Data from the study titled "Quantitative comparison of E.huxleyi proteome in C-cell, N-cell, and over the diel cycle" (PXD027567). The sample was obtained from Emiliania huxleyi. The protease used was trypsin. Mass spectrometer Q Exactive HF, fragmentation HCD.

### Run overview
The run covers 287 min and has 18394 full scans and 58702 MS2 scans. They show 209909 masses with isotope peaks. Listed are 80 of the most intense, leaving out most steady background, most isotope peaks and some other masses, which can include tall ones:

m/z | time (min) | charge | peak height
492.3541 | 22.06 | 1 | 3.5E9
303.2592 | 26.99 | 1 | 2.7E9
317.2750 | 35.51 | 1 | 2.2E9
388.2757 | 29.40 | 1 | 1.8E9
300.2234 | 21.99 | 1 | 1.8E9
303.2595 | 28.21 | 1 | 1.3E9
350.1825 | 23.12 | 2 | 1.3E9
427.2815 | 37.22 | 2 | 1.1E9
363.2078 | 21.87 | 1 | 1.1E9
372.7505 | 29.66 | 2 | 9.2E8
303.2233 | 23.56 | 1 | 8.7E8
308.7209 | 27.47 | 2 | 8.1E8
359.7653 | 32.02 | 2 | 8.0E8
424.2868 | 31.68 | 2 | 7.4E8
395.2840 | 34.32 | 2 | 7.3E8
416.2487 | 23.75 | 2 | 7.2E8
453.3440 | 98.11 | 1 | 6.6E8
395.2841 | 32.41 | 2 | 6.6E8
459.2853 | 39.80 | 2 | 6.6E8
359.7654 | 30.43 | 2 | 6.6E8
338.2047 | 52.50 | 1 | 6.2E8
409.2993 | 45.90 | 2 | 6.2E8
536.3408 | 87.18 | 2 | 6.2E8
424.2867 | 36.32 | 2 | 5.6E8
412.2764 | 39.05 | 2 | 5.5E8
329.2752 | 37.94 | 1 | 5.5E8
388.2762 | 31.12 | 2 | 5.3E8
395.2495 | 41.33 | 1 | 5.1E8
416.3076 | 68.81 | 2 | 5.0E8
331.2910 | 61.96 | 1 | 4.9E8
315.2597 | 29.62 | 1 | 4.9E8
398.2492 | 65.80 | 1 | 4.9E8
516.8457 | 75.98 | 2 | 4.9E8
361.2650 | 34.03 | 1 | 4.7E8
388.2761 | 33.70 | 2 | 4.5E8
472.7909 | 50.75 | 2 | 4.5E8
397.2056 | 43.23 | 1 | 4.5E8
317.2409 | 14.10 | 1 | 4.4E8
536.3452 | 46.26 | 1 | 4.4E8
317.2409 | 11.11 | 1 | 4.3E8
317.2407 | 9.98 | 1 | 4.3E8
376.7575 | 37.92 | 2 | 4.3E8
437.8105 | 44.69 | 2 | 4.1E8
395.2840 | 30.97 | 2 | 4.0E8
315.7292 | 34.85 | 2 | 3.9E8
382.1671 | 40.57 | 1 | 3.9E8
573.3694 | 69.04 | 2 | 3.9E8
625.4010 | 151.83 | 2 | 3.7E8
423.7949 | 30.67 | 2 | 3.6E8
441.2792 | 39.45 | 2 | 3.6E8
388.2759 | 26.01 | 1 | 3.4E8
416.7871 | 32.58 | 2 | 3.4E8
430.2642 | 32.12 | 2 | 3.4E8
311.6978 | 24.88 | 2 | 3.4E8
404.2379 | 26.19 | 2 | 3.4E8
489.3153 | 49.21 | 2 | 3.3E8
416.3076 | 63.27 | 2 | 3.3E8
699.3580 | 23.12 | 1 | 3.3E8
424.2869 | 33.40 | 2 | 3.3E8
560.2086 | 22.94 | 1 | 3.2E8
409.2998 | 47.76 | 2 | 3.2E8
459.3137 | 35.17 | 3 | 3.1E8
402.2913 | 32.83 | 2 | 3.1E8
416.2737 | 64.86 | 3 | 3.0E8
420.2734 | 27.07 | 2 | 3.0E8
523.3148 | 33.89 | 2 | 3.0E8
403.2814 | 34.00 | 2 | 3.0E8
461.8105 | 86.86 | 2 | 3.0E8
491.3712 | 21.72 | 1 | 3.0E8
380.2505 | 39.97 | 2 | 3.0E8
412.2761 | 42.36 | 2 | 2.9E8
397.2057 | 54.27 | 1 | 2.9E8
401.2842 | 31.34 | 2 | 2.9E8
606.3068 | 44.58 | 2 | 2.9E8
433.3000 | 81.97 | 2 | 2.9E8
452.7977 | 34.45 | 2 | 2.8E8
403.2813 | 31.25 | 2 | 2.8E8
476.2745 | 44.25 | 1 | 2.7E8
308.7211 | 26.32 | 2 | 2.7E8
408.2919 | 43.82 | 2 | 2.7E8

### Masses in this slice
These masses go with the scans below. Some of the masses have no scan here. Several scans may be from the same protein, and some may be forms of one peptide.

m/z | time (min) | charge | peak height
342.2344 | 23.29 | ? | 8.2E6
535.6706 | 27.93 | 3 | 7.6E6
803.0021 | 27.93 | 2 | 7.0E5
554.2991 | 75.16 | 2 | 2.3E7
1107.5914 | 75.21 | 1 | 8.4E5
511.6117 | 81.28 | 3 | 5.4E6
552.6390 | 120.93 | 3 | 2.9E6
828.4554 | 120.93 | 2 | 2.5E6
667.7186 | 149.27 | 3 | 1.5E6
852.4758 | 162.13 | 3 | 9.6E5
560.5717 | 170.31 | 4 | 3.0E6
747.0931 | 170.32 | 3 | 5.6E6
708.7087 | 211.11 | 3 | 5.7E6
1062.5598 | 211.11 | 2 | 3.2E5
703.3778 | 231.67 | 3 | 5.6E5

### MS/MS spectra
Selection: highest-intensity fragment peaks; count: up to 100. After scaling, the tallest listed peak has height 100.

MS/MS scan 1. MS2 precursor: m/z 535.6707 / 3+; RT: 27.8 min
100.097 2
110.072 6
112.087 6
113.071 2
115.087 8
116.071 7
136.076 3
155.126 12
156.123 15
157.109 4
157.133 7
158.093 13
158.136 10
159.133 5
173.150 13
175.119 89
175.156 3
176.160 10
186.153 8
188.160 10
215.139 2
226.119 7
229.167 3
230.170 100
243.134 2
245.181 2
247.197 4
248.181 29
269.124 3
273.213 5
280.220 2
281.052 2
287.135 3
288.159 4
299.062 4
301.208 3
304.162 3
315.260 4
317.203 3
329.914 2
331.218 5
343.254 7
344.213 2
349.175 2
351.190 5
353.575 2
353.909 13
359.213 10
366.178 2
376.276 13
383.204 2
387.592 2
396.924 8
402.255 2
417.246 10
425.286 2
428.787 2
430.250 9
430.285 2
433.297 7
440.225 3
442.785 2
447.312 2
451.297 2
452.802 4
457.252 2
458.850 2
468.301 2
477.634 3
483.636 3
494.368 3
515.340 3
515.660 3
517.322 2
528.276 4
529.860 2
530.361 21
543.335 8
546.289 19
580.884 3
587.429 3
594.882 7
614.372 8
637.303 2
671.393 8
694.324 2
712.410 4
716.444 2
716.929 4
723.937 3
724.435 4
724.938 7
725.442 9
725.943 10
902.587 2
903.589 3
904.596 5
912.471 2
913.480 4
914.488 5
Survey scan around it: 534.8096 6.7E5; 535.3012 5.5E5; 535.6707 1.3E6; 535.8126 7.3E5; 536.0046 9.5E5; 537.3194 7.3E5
What each peak is: 175.12 = y1 +R, 304.16 = y2 +E, 417.25 = y3 +I, 546.29 = y4 +E, 587.43 = b1 +[+229.1629]-K[+229.1629], 530.36 = b3++ +K[+229.1629]D, 594.88 = b4++ +E, 157.11 = y1-H2O, 158.09 = y1-NH3, 287.14 = y2-NH3, 528.28 = y4-H2O, 112.09 = imm. R-NH3, 230.17 = whole tag
Likeliest peptide: [+229.1629]-K[+229.1629]K[+229.1629]DEIER (0.95)
From: Small ribosomal subunit protein uS7 domain-containing protein (EMIHUDRAFT_446237, R1DGQ1)

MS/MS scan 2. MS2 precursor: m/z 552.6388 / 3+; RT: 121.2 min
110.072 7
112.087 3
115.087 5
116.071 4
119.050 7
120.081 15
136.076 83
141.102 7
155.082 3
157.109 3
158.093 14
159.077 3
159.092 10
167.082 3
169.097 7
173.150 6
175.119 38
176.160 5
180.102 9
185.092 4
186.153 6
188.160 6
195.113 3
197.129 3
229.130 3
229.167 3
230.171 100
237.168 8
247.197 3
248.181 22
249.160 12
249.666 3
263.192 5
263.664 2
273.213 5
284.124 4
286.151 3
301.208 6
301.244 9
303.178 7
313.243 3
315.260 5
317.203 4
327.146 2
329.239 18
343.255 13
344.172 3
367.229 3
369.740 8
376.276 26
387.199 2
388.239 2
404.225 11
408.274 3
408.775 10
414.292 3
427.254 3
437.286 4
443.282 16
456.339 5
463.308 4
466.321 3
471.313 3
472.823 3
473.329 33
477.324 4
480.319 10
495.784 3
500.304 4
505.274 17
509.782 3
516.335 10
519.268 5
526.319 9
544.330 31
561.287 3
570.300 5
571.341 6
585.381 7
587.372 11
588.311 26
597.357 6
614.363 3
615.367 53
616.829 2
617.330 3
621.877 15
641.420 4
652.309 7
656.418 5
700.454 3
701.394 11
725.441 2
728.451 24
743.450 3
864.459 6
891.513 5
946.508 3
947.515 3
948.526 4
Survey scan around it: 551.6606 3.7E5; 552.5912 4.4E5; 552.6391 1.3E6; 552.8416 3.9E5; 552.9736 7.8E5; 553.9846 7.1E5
What each peak is: 175.12 = y1 +R, 303.18 = y3 +GA, 404.23 = y4 +T, 505.27 = y5 +T, 652.31 = y6 +M[+15.9949], 329.24 = b1 +[+229.1629]-V, 443.28 = b2 +N, 544.33 = b3 +T, 615.37 = b4 +A, 728.45 = b5 +I, 891.51 = b6 +Y, 157.11 = y1-H2O, 158.09 = y1-NH3, 229.13 = y2-NH3, 286.15 = y3-NH3, 387.20 = y4-NH3, 588.31 = y6-CH4SO, 701.39 = y7-CH4SO, 864.46 = y8-CH4SO, 526.32 = b3-H2O, 597.36 = b4-H2O, 301.24 = a1, 516.34 = a3, 587.37 = a4, 700.45 = a5, 112.09 = imm. R-NH3, 136.08 = imm. Y, 230.17 = whole tag
Likeliest peptide: [+229.1629]-VNTAIYLM[+15.9949]TTGAR (0.99)
From: Small ribosomal subunit protein uS7 domain-containing protein (EMIHUDRAFT_446237, R1DGQ1)

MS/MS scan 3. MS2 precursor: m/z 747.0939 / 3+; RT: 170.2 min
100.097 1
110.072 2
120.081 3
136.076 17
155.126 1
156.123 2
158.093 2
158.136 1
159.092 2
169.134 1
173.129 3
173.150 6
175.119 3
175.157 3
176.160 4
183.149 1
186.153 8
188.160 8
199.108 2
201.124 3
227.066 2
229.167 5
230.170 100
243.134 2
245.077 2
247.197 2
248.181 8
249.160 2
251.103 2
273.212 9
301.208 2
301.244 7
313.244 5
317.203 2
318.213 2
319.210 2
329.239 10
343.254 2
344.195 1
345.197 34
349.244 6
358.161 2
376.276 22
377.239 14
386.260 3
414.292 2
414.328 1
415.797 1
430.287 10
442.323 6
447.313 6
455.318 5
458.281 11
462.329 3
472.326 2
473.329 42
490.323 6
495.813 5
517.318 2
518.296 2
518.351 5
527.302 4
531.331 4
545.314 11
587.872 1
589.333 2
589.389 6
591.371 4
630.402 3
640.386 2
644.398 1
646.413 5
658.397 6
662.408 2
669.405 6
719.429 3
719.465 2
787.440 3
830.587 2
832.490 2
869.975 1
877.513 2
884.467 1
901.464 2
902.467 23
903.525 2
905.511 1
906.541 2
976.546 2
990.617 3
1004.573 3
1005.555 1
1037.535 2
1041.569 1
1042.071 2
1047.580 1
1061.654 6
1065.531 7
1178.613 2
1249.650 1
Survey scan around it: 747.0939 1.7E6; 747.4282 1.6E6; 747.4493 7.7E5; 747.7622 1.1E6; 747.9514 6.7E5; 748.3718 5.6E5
What each peak is: 376.28 = y1 +K[+229.1629], 473.33 = y2 +P, 830.59 = y3 +K[+229.1629], 415.80 = y3++, 990.62 = y4 +C[+57.0215], 495.81 = y4++, 1061.65 = y5 +A, 531.33 = y5++, 587.87 = y6++ +I, 669.41 = y7++ +Y, 345.20 = b1 +[+229.1629]-D, 458.28 = b2 +I, 545.31 = b3 +S, 658.40 = b4 +L, 787.44 = b5 +E, 902.47 = b6 +D, 1065.53 = b7 +Y, 1178.61 = b8 +I, 1249.65 = b9 +A, 455.32 = y2-H2O, 527.30 = b3-H2O, 640.39 = b4-H2O, 317.20 = a1, 430.29 = a2, 517.32 = a3, 630.40 = a4, 1037.54 = a7, 173.13 = int. IS-CO, 201.12 = int. IS, 227.07 = int. ED-H2O, 243.13 = int. LE, 245.08 = int. ED, 358.16 = int. LED, 518.30 = int. C[+57.0215]K[+229.1629], 589.33 = int. AC[+57.0215]K[+229.1629], 136.08 = imm. Y, 230.17 = whole tag
Likeliest peptide: [+229.1629]-DISLEDYIAC[+57.0215]K[+229.1629]PK[+229.1629] (0.99)
From: Small ribosomal subunit protein uS7 domain-containing protein (EMIHUDRAFT_446237, R1DGQ1)

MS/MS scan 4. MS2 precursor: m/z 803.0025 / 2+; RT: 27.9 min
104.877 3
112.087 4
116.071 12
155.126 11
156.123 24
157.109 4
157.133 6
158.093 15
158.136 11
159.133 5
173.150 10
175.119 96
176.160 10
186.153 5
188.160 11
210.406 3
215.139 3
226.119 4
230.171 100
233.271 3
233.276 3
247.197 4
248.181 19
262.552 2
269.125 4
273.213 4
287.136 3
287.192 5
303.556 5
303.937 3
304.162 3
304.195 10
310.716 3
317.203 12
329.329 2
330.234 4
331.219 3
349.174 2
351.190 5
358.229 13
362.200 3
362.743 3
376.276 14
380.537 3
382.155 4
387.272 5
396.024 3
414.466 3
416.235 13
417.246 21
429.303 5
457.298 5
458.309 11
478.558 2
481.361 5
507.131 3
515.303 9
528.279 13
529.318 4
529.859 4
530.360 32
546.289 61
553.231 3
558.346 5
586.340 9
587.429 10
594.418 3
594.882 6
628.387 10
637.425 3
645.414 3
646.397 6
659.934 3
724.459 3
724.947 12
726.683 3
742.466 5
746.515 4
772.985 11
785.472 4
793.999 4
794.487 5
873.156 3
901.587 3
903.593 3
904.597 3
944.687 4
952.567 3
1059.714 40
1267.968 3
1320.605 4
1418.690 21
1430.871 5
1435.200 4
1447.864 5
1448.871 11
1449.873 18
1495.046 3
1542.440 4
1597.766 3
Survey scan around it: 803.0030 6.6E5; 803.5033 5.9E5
Same neutral mass as scan 1, at another charge and at about the same time. Recurring here: scan 1's b1, b4++, y1, y2, y3 and y4.
What each peak is: 175.12 = y1 +R, 304.16 = y2 +E, 417.25 = y3 +I, 546.29 = y4 +E, 587.43 = b1 +[+229.1629]-K[+229.1629], 944.69 = b2 +K[+229.1629], 1059.71 = b3 +D, 594.88 = b4++ +E, 1430.87 = b6 +IE, 157.11 = y1-H2O, 158.09 = y1-NH3, 287.14 = y2-NH3, 528.28 = y4-H2O, 794.00 = precursor-H2O++, 794.49 = precursor-NH3++, 112.09 = imm. R-NH3, 230.17 = whole tag
Likeliest peptide: [+229.1629]-K[+229.1629]K[+229.1629]DEIER (0.98)
From: Small ribosomal subunit protein uS7 domain-containing protein (EMIHUDRAFT_446237, R1DGQ1)

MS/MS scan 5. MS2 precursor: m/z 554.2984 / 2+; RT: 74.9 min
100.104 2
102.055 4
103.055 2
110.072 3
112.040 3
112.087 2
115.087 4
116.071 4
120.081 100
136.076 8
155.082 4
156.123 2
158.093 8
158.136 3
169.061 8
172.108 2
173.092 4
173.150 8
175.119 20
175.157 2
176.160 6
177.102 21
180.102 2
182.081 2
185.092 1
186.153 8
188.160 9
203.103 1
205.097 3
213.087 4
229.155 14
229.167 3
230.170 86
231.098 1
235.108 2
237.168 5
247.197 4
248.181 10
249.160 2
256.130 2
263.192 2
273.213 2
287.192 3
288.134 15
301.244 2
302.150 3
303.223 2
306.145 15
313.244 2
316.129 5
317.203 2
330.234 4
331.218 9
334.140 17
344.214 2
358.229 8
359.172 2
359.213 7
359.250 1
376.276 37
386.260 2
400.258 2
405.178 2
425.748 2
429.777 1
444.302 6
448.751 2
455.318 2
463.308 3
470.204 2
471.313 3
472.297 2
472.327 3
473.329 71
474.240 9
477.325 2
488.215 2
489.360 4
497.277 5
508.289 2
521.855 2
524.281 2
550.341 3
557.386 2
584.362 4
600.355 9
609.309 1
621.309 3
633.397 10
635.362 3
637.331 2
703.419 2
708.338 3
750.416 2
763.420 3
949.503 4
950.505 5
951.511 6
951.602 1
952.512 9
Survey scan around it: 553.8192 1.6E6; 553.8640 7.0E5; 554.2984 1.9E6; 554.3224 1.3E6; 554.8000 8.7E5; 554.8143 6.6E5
What each peak is: 376.28 = y1 +K[+229.1629], 473.33 = y2 +P, 703.42 = y4 +TE, 334.14 = b3 +[+42.0106]-SGF, 405.18 = b4 +A, 359.25 = y1-NH3, 455.32 = y2-H2O, 584.36 = y3-H2O, 169.06 = b2-H2O, 316.13 = b3-H2O, 488.22 = b5-H2O, 102.06 = a1, 306.15 = a3, 120.08 = imm. F, 230.17 = whole tag
Likeliest peptide: [+42.0106]-SGFATEPK[+229.1629] (0.98)
From: Small ribosomal subunit protein uS7 domain-containing protein (EMIHUDRAFT_446237, R1DGQ1)

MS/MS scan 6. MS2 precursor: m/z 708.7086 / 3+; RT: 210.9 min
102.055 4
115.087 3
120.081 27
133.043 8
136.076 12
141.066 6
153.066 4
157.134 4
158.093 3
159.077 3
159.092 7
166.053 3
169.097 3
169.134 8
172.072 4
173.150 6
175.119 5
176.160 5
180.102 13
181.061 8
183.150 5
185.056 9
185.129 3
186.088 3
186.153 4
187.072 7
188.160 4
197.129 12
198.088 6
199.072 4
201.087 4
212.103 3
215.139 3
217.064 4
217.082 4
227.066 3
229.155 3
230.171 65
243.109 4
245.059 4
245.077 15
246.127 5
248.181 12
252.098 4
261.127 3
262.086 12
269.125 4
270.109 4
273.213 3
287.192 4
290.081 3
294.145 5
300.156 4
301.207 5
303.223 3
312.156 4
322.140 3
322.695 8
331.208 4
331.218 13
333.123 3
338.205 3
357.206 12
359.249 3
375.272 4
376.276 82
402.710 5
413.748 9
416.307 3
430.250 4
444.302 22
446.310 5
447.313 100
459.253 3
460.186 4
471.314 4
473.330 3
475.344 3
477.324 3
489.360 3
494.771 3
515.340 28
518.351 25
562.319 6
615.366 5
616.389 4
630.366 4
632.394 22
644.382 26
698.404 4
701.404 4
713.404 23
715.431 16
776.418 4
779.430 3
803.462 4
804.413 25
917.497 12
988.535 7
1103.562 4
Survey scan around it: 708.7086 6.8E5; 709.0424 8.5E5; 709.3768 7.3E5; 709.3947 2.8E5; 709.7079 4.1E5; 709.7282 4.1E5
What each peak is: 376.28 = y1 +K[+229.1629], 447.31 = y2 +A, 518.35 = y3 +A, 632.39 = y4 +N, 779.43 = y5 +M[+15.9949], 331.22 = b1 +[+229.1629]-T, 444.30 = b2 +I, 515.34 = b3 +A, 644.38 = b4 +E, 804.41 = b5 +C[+57.0215], 917.50 = b6 +L, 988.54 = b7 +A, 1103.56 = b8 +D, 359.25 = y1-NH3, 615.37 = y4-NH3, 715.43 = y5-CH4SO, 303.22 = a1, 416.31 = a2, 616.39 = a4, 776.42 = a5, 157.13 = int. IA-CO, 158.09 = int. NA-CO, 159.08 = int. AD-CO, 185.13 = int. IA, 186.09 = int. NA, 187.07 = int. AD, 201.09 = int. AE, 217.08 = int. DE-CO, 227.07 = int. DE-H2O, 245.08 = int. DE, 261.13 = int. IM[+15.9949], 262.09 = int. M[+15.9949]N, 290.08 = int. EC[+57.0215], 300.16 = int. LAD, 333.12 = int. M[+15.9949]NA, 460.19 = int. C[+57.0215]LAD, 102.06 = imm. E, 133.04 = imm. C(cam), 230.17 = whole tag
Likeliest peptide: [+229.1629]-TIAEC[+57.0215]LADEIM[+15.9949]NAAK[+229.1629] (0.99)
From: Small ribosomal subunit protein uS7 domain-containing protein (EMIHUDRAFT_446237, R1DGQ1)

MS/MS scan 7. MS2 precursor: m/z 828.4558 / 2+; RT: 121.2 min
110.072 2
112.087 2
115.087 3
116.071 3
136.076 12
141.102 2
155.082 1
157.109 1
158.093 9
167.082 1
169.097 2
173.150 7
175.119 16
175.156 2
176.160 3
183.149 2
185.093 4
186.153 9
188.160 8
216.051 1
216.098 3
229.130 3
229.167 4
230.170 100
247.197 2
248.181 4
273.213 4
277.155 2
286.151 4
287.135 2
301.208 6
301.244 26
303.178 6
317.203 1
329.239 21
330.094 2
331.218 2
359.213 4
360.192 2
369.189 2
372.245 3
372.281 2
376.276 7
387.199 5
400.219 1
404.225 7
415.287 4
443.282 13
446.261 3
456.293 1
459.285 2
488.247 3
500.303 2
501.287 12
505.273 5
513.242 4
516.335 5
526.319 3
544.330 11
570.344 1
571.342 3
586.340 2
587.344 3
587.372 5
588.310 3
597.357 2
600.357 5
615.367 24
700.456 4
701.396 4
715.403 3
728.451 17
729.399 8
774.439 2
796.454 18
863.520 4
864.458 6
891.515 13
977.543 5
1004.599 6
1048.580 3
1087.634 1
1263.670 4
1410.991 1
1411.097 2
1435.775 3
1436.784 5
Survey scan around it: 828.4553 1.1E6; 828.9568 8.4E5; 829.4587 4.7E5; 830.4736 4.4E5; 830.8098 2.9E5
The same neutral mass as scan 2, at another charge and at about the same time. The peaks in common include that scan's b3, b4, b5, b6, y1, y3, y4 and y5.
What each peak is: 175.12 = y1 +R, 303.18 = y3 +GA, 404.23 = y4 +T, 505.27 = y5 +T, 329.24 = b1 +[+229.1629]-V, 443.28 = b2 +N, 544.33 = b3 +T, 615.37 = b4 +A, 728.45 = b5 +I, 891.52 = b6 +Y, 1004.60 = b7 +L, 157.11 = y1-H2O, 158.09 = y1-NH3, 229.13 = y2-NH3, 286.15 = y3-NH3, 387.20 = y4-NH3, 488.25 = y5-NH3, 588.31 = y6-CH4SO, 701.40 = y7-CH4SO, 864.46 = y8-CH4SO, 977.54 = y9-CH4SO, 1048.58 = y10-CH4SO, 1263.67 = y12-CH4SO, 526.32 = b3-H2O, 597.36 = b4-H2O, 1087.63 = b8-CH4SO, 301.24 = a1, 415.29 = a2, 516.34 = a3, 587.37 = a4, 700.46 = a5, 863.52 = a6, 796.45 = precursor-CH4SO++, 287.14 = int. NTA, 400.22 = int. NTAI, 112.09 = imm. R-NH3, 136.08 = imm. Y, 230.17 = whole tag
Likeliest peptide: [+229.1629]-VNTAIYLM[+15.9949]TTGAR (0.99)
From: Small ribosomal subunit protein uS7 domain-containing protein (EMIHUDRAFT_446237, R1DGQ1)

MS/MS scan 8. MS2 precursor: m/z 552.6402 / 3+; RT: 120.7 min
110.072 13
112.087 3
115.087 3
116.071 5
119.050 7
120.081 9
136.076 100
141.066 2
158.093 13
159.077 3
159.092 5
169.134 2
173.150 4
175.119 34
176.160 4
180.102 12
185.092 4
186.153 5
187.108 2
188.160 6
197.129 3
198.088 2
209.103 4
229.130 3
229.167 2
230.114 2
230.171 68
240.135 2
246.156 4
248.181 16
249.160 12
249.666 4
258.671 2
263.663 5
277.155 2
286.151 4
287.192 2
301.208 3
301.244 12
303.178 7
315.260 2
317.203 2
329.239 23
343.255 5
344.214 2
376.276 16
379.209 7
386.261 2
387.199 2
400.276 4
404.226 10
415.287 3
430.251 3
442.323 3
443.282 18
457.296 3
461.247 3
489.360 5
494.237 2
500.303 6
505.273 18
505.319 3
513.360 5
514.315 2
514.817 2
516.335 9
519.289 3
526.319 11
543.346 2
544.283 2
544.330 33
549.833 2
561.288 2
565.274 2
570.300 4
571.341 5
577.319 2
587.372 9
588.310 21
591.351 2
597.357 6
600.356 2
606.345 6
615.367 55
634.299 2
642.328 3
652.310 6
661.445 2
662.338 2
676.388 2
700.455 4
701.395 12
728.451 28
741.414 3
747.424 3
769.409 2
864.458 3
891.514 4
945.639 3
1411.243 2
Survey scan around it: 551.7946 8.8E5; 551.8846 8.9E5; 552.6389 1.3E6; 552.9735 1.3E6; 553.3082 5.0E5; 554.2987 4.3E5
Same neutral mass as scan 7, at another charge and at about the same time. Recurring here: that scan's b3, b4, b5, b6, y1, y3, y4 and y5.
What each peak is: 175.12 = y1 +R, 246.16 = y2 +A, 303.18 = y3 +G, 404.23 = y4 +T, 505.27 = y5 +T, 652.31 = y6 +M[+15.9949], 329.24 = b1 +[+229.1629]-V, 443.28 = b2 +N, 544.33 = b3 +T, 615.37 = b4 +A, 728.45 = b5 +I, 891.51 = b6 +Y, 158.09 = y1-NH3, 229.13 = y2-NH3, 286.15 = y3-NH3, 387.20 = y4-NH3, 588.31 = y6-CH4SO, 634.30 = y6-H2O, 701.40 = y7-CH4SO, 864.46 = y8-CH4SO, 526.32 = b3-H2O, 597.36 = b4-H2O, 301.24 = a1, 415.29 = a2, 516.34 = a3, 587.37 = a4, 700.46 = a5, 141.07 = int. TG-H2O, 159.08 = int. TG, 230.11 = int. TGA, 249.16 = int. IY-CO, 277.16 = int. IY, 112.09 = imm. R-NH3, 136.08 = imm. Y, 230.17 = whole tag
Likeliest peptide: [+229.1629]-VNTAIYLM[+15.9949]TTGAR (0.99)
From: Small ribosomal subunit protein uS7 domain-containing protein (EMIHUDRAFT_446237, R1DGQ1)

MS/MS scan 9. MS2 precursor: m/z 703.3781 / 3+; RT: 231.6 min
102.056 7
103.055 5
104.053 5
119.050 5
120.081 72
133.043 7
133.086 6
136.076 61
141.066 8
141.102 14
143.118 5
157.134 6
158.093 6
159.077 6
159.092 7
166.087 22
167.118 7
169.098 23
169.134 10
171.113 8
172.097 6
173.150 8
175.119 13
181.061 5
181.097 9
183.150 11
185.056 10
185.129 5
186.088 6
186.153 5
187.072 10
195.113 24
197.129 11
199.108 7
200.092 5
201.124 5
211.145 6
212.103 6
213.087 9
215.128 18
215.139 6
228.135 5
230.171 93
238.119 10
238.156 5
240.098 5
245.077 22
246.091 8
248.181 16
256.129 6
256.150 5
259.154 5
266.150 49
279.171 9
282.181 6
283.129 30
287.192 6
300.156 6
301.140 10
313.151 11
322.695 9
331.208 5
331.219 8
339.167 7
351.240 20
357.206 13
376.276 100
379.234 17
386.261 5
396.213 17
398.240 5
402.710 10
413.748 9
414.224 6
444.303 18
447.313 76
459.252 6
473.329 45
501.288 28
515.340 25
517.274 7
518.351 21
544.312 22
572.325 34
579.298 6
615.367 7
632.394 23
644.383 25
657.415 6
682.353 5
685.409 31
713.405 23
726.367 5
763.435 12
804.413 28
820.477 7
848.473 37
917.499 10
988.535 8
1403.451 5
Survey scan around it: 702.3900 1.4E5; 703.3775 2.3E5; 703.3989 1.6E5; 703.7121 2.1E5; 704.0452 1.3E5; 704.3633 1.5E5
Compared with scan 6, this peptide measures about 15.99 Da lighter. The peaks in common include that scan's b4, b5, b6, b7, y1, y2, y3 and y4. Shifted by that mass: scan 6's y5 to 763.44.
What each peak is: 376.28 = y1 +K[+229.1629], 447.31 = y2 +A, 518.35 = y3 +A, 632.39 = y4 +N, 763.44 = y5 +M, 331.22 = b1 +[+229.1629]-T, 444.30 = b2 +I, 515.34 = b3 +A, 644.38 = b4 +E, 804.41 = b5 +C[+57.0215], 917.50 = b6 +L, 988.54 = b7 +A, 615.37 = y4-NH3, 300.16 = int. LAD, 102.06 = imm. E, 104.05 = imm. M, 133.04 = imm. C(cam), 230.17 = whole tag
Likeliest peptide: [+229.1629]-TIAEC[+57.0215]LADEIMNAAK[+229.1629] (0.99)
From: Small ribosomal subunit protein uS7 domain-containing protein (EMIHUDRAFT_446237, R1DGQ1)

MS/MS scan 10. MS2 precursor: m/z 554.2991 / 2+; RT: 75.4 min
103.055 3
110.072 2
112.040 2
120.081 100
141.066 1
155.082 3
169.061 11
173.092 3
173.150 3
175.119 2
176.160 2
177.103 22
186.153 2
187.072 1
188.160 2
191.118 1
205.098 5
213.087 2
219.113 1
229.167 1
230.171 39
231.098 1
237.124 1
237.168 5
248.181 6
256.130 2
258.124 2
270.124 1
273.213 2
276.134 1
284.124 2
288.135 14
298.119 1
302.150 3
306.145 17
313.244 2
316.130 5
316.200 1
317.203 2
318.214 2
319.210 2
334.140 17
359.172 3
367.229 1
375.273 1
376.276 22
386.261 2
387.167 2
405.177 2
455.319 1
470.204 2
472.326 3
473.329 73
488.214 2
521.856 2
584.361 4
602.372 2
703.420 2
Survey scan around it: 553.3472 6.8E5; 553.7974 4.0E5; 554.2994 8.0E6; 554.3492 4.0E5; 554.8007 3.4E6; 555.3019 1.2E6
Same precursor as scan 5. Recurring here: that scan's b3, b4, y1, y2 and y4.
What each peak is: 376.28 = y1 +K[+229.1629], 473.33 = y2 +P, 602.37 = y3 +E, 703.42 = y4 +T, 187.07 = b2 +[+42.0106]-SG, 334.14 = b3 +F, 405.18 = b4 +A, 455.32 = y2-H2O, 584.36 = y3-H2O, 169.06 = b2-H2O, 316.13 = b3-H2O, 387.17 = b4-H2O, 488.21 = b5-H2O, 306.15 = a3, 155.08 = int. AT-H2O, 173.09 = int. AT, 177.10 = int. GF-CO, 191.12 = int. FA-CO, 205.10 = int. GF, 213.09 = int. TE-H2O, 219.11 = int. FA, 231.10 = int. TE, 276.13 = int. GFA, 120.08 = imm. F, 230.17 = whole tag
Likeliest peptide: [+42.0106]-SGFATEPK[+229.1629] (0.99)
From: Small ribosomal subunit protein uS7 domain-containing protein (EMIHUDRAFT_446237, R1DGQ1)

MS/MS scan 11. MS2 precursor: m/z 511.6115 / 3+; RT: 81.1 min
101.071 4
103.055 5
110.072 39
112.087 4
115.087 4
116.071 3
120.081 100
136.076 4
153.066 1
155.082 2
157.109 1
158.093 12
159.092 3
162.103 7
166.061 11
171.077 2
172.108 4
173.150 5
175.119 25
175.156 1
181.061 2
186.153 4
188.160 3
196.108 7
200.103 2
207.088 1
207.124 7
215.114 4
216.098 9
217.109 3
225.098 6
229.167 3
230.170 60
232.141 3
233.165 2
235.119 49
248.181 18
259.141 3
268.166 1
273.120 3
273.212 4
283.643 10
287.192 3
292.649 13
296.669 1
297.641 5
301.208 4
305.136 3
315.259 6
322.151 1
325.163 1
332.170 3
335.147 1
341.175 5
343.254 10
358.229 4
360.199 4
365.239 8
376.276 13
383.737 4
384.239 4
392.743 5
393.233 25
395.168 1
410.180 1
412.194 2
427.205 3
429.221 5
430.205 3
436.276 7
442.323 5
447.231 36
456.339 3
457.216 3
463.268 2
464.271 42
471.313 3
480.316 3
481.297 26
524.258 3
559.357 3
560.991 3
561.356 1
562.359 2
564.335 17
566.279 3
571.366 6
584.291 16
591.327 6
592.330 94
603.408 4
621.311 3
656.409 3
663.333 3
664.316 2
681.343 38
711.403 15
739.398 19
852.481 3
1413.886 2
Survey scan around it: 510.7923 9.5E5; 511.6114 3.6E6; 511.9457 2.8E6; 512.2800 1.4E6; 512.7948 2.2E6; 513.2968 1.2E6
What each peak is: 175.12 = y1 +R, 232.14 = y2 +G, 360.20 = y3 +Q, 447.23 = y4 +S, 584.29 = y5 +H, 292.65 = y5++, 681.34 = y6 +P, 341.18 = y6++, 393.23 = b1 +[+229.1629]-Y, 464.27 = b2 +A, 592.33 = b3 +Q, 739.40 = b4 +F, 852.48 = b5 +L, 157.11 = y1-H2O, 158.09 = y1-NH3, 215.11 = y2-NH3, 429.22 = y4-H2O, 430.21 = y4-NH3, 566.28 = y5-H2O, 283.64 = y5-H2O++, 663.33 = y6-H2O, 664.32 = y6-NH3, 332.17 = y6-H2O++, 365.24 = a1, 436.28 = a2, 564.34 = a3, 711.40 = a4, 172.11 = int. AQ-CO, 200.10 = int. AQ, 207.09 = int. HS-H2O, 207.12 = int. PH-CO, 216.10 = int. SQ, 225.10 = int. HS, 235.12 = int. PH, 273.12 = int. SQG, 322.15 = int. PHS, 410.18 = int. HSQG, 101.07 = imm. Q, 110.07 = imm. H, 112.09 = imm. R-NH3, 120.08 = imm. F, 136.08 = imm. Y, 230.17 = whole tag
Likeliest peptide: [+229.1629]-YAQFLPHSQGR (0.99)
From: Small ribosomal subunit protein uS7 domain-containing protein (EMIHUDRAFT_446237, R1DGQ1)

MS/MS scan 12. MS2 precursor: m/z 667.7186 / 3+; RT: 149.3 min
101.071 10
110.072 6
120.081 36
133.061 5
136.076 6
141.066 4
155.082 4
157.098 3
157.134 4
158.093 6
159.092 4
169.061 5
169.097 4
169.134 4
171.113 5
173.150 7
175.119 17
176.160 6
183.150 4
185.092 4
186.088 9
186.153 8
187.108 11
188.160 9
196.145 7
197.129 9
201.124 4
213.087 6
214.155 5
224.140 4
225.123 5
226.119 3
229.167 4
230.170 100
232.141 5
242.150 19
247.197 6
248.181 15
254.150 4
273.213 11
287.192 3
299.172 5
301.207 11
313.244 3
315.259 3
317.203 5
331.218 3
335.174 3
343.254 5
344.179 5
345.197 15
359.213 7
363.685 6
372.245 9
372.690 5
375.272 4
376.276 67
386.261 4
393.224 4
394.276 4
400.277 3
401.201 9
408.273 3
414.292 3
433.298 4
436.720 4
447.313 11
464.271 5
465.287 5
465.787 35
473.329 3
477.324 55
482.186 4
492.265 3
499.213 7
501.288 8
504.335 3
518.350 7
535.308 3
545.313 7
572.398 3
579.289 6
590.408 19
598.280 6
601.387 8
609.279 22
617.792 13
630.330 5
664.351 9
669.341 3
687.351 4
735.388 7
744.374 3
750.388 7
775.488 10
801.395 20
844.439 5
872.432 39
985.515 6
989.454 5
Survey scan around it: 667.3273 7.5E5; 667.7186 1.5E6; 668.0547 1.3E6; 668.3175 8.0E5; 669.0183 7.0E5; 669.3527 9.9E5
What each peak is: 376.28 = y1 +K[+229.1629], 477.32 = y2 +T, 590.41 = y3 +L, 775.49 = y5 +GQ, 301.21 = b1 +[+229.1629]-A, 372.25 = b2 +A, 501.29 = b3 +E, 630.33 = b4 +E, 687.35 = b5 +G, 744.37 = b6 +G, 801.40 = b7 +G, 872.43 = b8 +A, 985.52 = b9 +L, 572.40 = y3-H2O, 287.19 = y3-NH3++, 669.34 = b5-H2O, 273.21 = a1, 844.44 = a8, 186.09 = int. GGA, 242.15 = int. GAL, 299.17 = int. QLG, 101.07 = imm. Q, 230.17 = whole tag
Likeliest peptide: [+229.1629]-AAEEGGGALQLGQLTK[+229.1629] (0.99)
From: Eukaryotic translation initiation factor 3 subunit K (EMIHUDRAFT_441563, R1FDE7)

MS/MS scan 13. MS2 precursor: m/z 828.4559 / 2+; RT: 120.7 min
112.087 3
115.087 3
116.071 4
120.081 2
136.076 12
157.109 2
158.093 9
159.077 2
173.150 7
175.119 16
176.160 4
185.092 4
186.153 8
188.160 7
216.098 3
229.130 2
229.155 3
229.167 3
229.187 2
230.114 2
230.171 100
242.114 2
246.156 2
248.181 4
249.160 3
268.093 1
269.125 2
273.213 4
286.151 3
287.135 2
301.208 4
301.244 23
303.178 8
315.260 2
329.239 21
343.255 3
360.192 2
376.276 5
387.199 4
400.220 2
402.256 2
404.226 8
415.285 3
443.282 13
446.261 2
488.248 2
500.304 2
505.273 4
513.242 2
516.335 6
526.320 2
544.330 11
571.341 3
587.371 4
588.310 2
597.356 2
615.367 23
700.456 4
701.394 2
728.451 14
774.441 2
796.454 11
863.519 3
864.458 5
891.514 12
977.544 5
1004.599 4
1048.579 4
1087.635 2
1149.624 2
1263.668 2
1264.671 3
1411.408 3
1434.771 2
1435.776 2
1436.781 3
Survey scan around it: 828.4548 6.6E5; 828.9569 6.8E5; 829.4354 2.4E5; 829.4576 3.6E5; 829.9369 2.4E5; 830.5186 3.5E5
Same precursor as scan 7. The peaks in common include scan 7's b4, b5, b6, b7, y1, y3, y4 and y5.
What each peak is: 175.12 = y1 +R, 246.16 = y2 +A, 303.18 = y3 +G, 404.23 = y4 +T, 505.27 = y5 +T, 329.24 = b1 +[+229.1629]-V, 443.28 = b2 +N, 544.33 = b3 +T, 615.37 = b4 +A, 728.45 = b5 +I, 891.51 = b6 +Y, 1004.60 = b7 +L, 157.11 = y1-H2O, 158.09 = y1-NH3, 229.13 = y2-NH3, 286.15 = y3-NH3, 387.20 = y4-NH3, 488.25 = y5-NH3, 588.31 = y6-CH4SO, 701.39 = y7-CH4SO, 864.46 = y8-CH4SO, 977.54 = y9-CH4SO, 1048.58 = y10-CH4SO, 1149.62 = y11-CH4SO, 1263.67 = y12-CH4SO, 526.32 = b3-H2O, 597.36 = b4-H2O, 1087.64 = b8-CH4SO, 301.24 = a1, 415.29 = a2, 516.34 = a3, 587.37 = a4, 700.46 = a5, 863.52 = a6, 796.45 = precursor-CH4SO++, 159.08 = int. TG, 216.10 = int. NT, 230.11 = int. TGA, 269.13 = int. NTA-H2O, 287.14 = int. NTA, 400.22 = int. NTAI, 112.09 = imm. R-NH3, 136.08 = imm. Y, 230.17 = whole tag, 1264.67 = y12-CH4SO isotope
Likeliest peptide: [+229.1629]-VNTAIYLM[+15.9949]TTGAR (0.99)
From: Small ribosomal subunit protein uS7 domain-containing protein (EMIHUDRAFT_446237, R1DGQ1)

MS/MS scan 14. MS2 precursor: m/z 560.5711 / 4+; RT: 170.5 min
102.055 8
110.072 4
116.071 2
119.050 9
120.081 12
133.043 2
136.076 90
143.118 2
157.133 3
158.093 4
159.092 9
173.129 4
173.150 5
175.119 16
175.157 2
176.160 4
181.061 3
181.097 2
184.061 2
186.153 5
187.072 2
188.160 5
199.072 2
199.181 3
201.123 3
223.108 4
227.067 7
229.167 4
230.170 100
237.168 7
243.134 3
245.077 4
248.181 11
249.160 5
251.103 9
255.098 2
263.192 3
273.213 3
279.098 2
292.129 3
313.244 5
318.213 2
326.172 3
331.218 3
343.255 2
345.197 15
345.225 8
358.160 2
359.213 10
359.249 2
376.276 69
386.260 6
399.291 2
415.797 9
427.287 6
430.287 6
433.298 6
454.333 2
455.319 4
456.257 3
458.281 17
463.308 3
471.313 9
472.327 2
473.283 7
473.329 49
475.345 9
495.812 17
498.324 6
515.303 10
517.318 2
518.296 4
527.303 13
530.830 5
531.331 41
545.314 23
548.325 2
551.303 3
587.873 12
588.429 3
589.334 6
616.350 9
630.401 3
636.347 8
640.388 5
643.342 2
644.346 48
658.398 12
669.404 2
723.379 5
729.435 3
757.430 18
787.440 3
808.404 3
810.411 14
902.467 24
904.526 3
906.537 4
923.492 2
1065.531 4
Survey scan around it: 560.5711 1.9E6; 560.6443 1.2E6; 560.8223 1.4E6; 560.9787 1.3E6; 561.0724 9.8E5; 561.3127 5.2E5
Same neutral mass as scan 3, in a different charge state and at about the same time. Recurring here: scan 3's b7, y1, y2, y3++, y4++, y5++, y6++ and y7++.
What each peak is: 376.28 = y1 +K[+229.1629], 473.33 = y2 +P, 237.17 = y2++, 415.80 = y3++ +K[+229.1629], 495.81 = y4++ +C[+57.0215], 531.33 = y5++ +A, 587.87 = y6++ +I, 669.40 = y7++ +Y, 345.20 = b1 +[+229.1629]-D, 458.28 = b2 +I, 545.31 = b3 +S, 658.40 = b4 +L, 787.44 = b5 +E, 902.47 = b6 +D, 1065.53 = b7 +Y, 359.25 = y1-NH3, 455.32 = y2-H2O, 527.30 = b3-H2O, 640.39 = b4-H2O, 923.49 = b12-H2O++, 430.29 = a2, 517.32 = a3, 630.40 = a4, 173.13 = int. IS-CO, 201.12 = int. IS, 227.07 = int. ED-H2O, 243.13 = int. LE, 245.08 = int. ED, 251.10 = int. DY-CO, 279.10 = int. DY, 358.16 = int. LED, 518.30 = int. C[+57.0215]K[+229.1629], 589.33 = int. AC[+57.0215]K[+229.1629], 102.06 = imm. E, 133.04 = imm. C(cam), 136.08 = imm. Y, 230.17 = whole tag
Likeliest peptide: [+229.1629]-DISLEDYIAC[+57.0215]K[+229.1629]PK[+229.1629] (0.99)
From: Small ribosomal subunit protein uS7 domain-containing protein (EMIHUDRAFT_446237, R1DGQ1)
Likely also present: [+229.1629]-EVGELISSYQGLR, charge 3, m/z 560.64; its peaks: 175.12 = y1, 345.23 = y3, 473.28 = y4, 515.30 = b3, 636.35 = y5, 644.35 = b4, 723.38 = y6, 757.43 = b5, 810.41 = y7

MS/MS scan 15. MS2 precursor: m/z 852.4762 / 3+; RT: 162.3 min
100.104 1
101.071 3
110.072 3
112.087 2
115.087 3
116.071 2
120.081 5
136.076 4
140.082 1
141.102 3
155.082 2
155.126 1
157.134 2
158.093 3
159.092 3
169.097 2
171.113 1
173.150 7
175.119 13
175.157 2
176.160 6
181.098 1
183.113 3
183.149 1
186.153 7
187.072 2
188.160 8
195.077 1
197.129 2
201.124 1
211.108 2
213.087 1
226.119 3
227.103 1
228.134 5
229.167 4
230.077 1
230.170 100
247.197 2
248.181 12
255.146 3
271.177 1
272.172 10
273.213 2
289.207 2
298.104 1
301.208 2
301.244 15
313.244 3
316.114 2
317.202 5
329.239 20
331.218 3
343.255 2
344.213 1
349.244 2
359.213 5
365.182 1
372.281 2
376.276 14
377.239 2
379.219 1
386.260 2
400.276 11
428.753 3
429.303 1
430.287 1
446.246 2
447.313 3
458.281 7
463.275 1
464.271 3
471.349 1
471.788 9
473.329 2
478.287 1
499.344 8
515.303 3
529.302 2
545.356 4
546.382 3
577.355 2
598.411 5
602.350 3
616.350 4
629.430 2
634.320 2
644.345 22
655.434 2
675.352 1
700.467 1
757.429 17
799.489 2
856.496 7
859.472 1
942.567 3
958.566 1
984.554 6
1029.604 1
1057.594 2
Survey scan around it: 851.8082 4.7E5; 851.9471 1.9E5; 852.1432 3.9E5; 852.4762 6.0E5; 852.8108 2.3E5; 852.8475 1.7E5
What each peak is: 175.12 = y1 +R, 272.17 = y2 +P, 629.43 = y3 +K[+229.1629], 700.47 = y4 +A, 942.57 = y6 +NQ, 471.79 = y6++, 1057.59 = y7 +D, 529.30 = y7++, 329.24 = b1 +[+229.1629]-V, 458.28 = b2 +E, 515.30 = b3 +G, 644.35 = b4 +E, 757.43 = b5 +L, 856.50 = b6 +V, 984.55 = b7 +Q, 158.09 = y1-NH3, 255.15 = y2-NH3, 463.28 = y6-NH3++, 301.24 = a1, 430.29 = a2, 616.35 = a4, 298.10 = int. EGE-H2O, 316.11 = int. EGE, 101.07 = imm. Q, 112.09 = imm. R-NH3, 230.17 = whole tag
Likeliest peptide: [+229.1629]-VEGELVQVALNDDNQAK[+229.1629]PR selected as M+2 (0.99)
From: Eukaryotic translation initiation factor 3 subunit K (EMIHUDRAFT_441563, R1FDE7)

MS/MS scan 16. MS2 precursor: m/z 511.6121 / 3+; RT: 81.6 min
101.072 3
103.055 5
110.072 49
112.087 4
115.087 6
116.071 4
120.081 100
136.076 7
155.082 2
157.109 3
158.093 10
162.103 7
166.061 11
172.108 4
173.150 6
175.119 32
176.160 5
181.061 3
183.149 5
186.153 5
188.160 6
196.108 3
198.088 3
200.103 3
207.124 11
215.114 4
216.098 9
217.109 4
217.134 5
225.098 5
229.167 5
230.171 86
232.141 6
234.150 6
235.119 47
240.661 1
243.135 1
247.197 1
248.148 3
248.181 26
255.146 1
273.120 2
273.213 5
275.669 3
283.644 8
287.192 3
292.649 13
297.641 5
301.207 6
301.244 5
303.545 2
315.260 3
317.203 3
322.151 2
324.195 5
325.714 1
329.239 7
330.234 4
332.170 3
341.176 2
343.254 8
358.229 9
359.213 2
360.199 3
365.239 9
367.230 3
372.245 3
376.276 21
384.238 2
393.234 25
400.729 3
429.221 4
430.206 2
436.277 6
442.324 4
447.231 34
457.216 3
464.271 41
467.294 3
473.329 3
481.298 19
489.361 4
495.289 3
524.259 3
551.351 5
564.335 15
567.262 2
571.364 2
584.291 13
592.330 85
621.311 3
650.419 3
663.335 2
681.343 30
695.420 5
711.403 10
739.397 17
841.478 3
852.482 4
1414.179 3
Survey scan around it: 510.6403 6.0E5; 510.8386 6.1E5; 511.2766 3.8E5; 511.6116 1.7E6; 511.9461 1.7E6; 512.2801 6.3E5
Same precursor as scan 11. The peaks in common include that scan's y1, y2, y3, y4, y5, y5++, y6 and y6++.
What each peak is: 175.12 = y1 +R, 232.14 = y2 +G, 360.20 = y3 +Q, 447.23 = y4 +S, 584.29 = y5 +H, 292.65 = y5++, 681.34 = y6 +P, 341.18 = y6++, 393.23 = b1 +[+229.1629]-Y, 464.27 = b2 +A, 592.33 = b3 +Q, 739.40 = b4 +F, 852.48 = b5 +L, 157.11 = y1-H2O, 158.09 = y1-NH3, 215.11 = y2-NH3, 429.22 = y4-H2O, 430.21 = y4-NH3, 567.26 = y5-NH3, 283.64 = y5-H2O++, 663.34 = y6-H2O, 332.17 = y6-H2O++, 365.24 = a1, 436.28 = a2, 564.34 = a3, 711.40 = a4, 172.11 = int. AQ-CO, 198.09 = int. SQ-H2O, 200.10 = int. AQ, 207.12 = int. PH-CO, 216.10 = int. SQ, 225.10 = int. HS, 235.12 = int. PH, 273.12 = int. SQG, 322.15 = int. PHS, 101.07 = imm. Q, 110.07 = imm. H, 112.09 = imm. R-NH3, 120.08 = imm. F, 136.08 = imm. Y, 230.17 = whole tag
Likeliest peptide: [+229.1629]-YAQFLPHSQGR (0.99)
From: Small ribosomal subunit protein uS7 domain-containing protein (EMIHUDRAFT_446237, R1DGQ1)

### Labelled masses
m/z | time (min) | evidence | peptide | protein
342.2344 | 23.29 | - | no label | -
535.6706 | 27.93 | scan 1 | [+229.1629]-K[+229.1629]K[+229.1629]DEIER | Small ribosomal subunit protein uS7 domain-containing protein (R1DGQ1)
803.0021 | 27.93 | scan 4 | [+229.1629]-K[+229.1629]K[+229.1629]DEIER | Small ribosomal subunit protein uS7 domain-containing protein (R1DGQ1)
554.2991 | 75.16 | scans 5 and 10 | [+42.0106]-SGFATEPK[+229.1629] | Small ribosomal subunit protein uS7 domain-containing protein (R1DGQ1)
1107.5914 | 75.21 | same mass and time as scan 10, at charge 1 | [+42.0106]-SGFATEPK[+229.1629] | Small ribosomal subunit protein uS7 domain-containing protein (R1DGQ1)
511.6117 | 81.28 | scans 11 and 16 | [+229.1629]-YAQFLPHSQGR | Small ribosomal subunit protein uS7 domain-containing protein (R1DGQ1)
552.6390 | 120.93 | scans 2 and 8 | [+229.1629]-VNTAIYLM[+15.9949]TTGAR | Small ribosomal subunit protein uS7 domain-containing protein (R1DGQ1)
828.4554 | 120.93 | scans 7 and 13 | [+229.1629]-VNTAIYLM[+15.9949]TTGAR | Small ribosomal subunit protein uS7 domain-containing protein (R1DGQ1)
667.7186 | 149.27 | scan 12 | [+229.1629]-AAEEGGGALQLGQLTK[+229.1629] | Eukaryotic translation initiation factor 3 subunit K (R1FDE7)
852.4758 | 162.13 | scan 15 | [+229.1629]-VEGELVQVALNDDNQAK[+229.1629]PR selected as M+2 | Eukaryotic translation initiation factor 3 subunit K (R1FDE7)
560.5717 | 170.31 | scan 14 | [+229.1629]-DISLEDYIAC[+57.0215]K[+229.1629]PK[+229.1629] | Small ribosomal subunit protein uS7 domain-containing protein (R1DGQ1)
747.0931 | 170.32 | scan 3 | [+229.1629]-DISLEDYIAC[+57.0215]K[+229.1629]PK[+229.1629] | Small ribosomal subunit protein uS7 domain-containing protein (R1DGQ1)
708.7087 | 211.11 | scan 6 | [+229.1629]-TIAEC[+57.0215]LADEIM[+15.9949]NAAK[+229.1629] | Small ribosomal subunit protein uS7 domain-containing protein (R1DGQ1)
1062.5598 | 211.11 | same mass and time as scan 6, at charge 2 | [+229.1629]-TIAEC[+57.0215]LADEIM[+15.9949]NAAK[+229.1629] | Small ribosomal subunit protein uS7 domain-containing protein (R1DGQ1)
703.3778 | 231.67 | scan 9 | [+229.1629]-TIAEC[+57.0215]LADEIMNAAK[+229.1629] | Small ribosomal subunit protein uS7 domain-containing protein (R1DGQ1)

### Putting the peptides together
- Scans 1, 2, 3, 4, 5, 6, 7, 8, 9, 10, 11, 13, 14 and 16: 6 peptides of Small ribosomal subunit protein uS7 domain-containing protein (EMIHUDRAFT_446237, R1DGQ1). These scans cover residues 2-9, 23-46, 138-150, 159-173 and 183-189 of its 195 residues.
- Scans 12 and 15: 2 peptides of Eukaryotic translation initiation factor 3 subunit K (EMIHUDRAFT_441563, R1FDE7). These scans cover residues 166-184 and 186-201 of its 210 residues.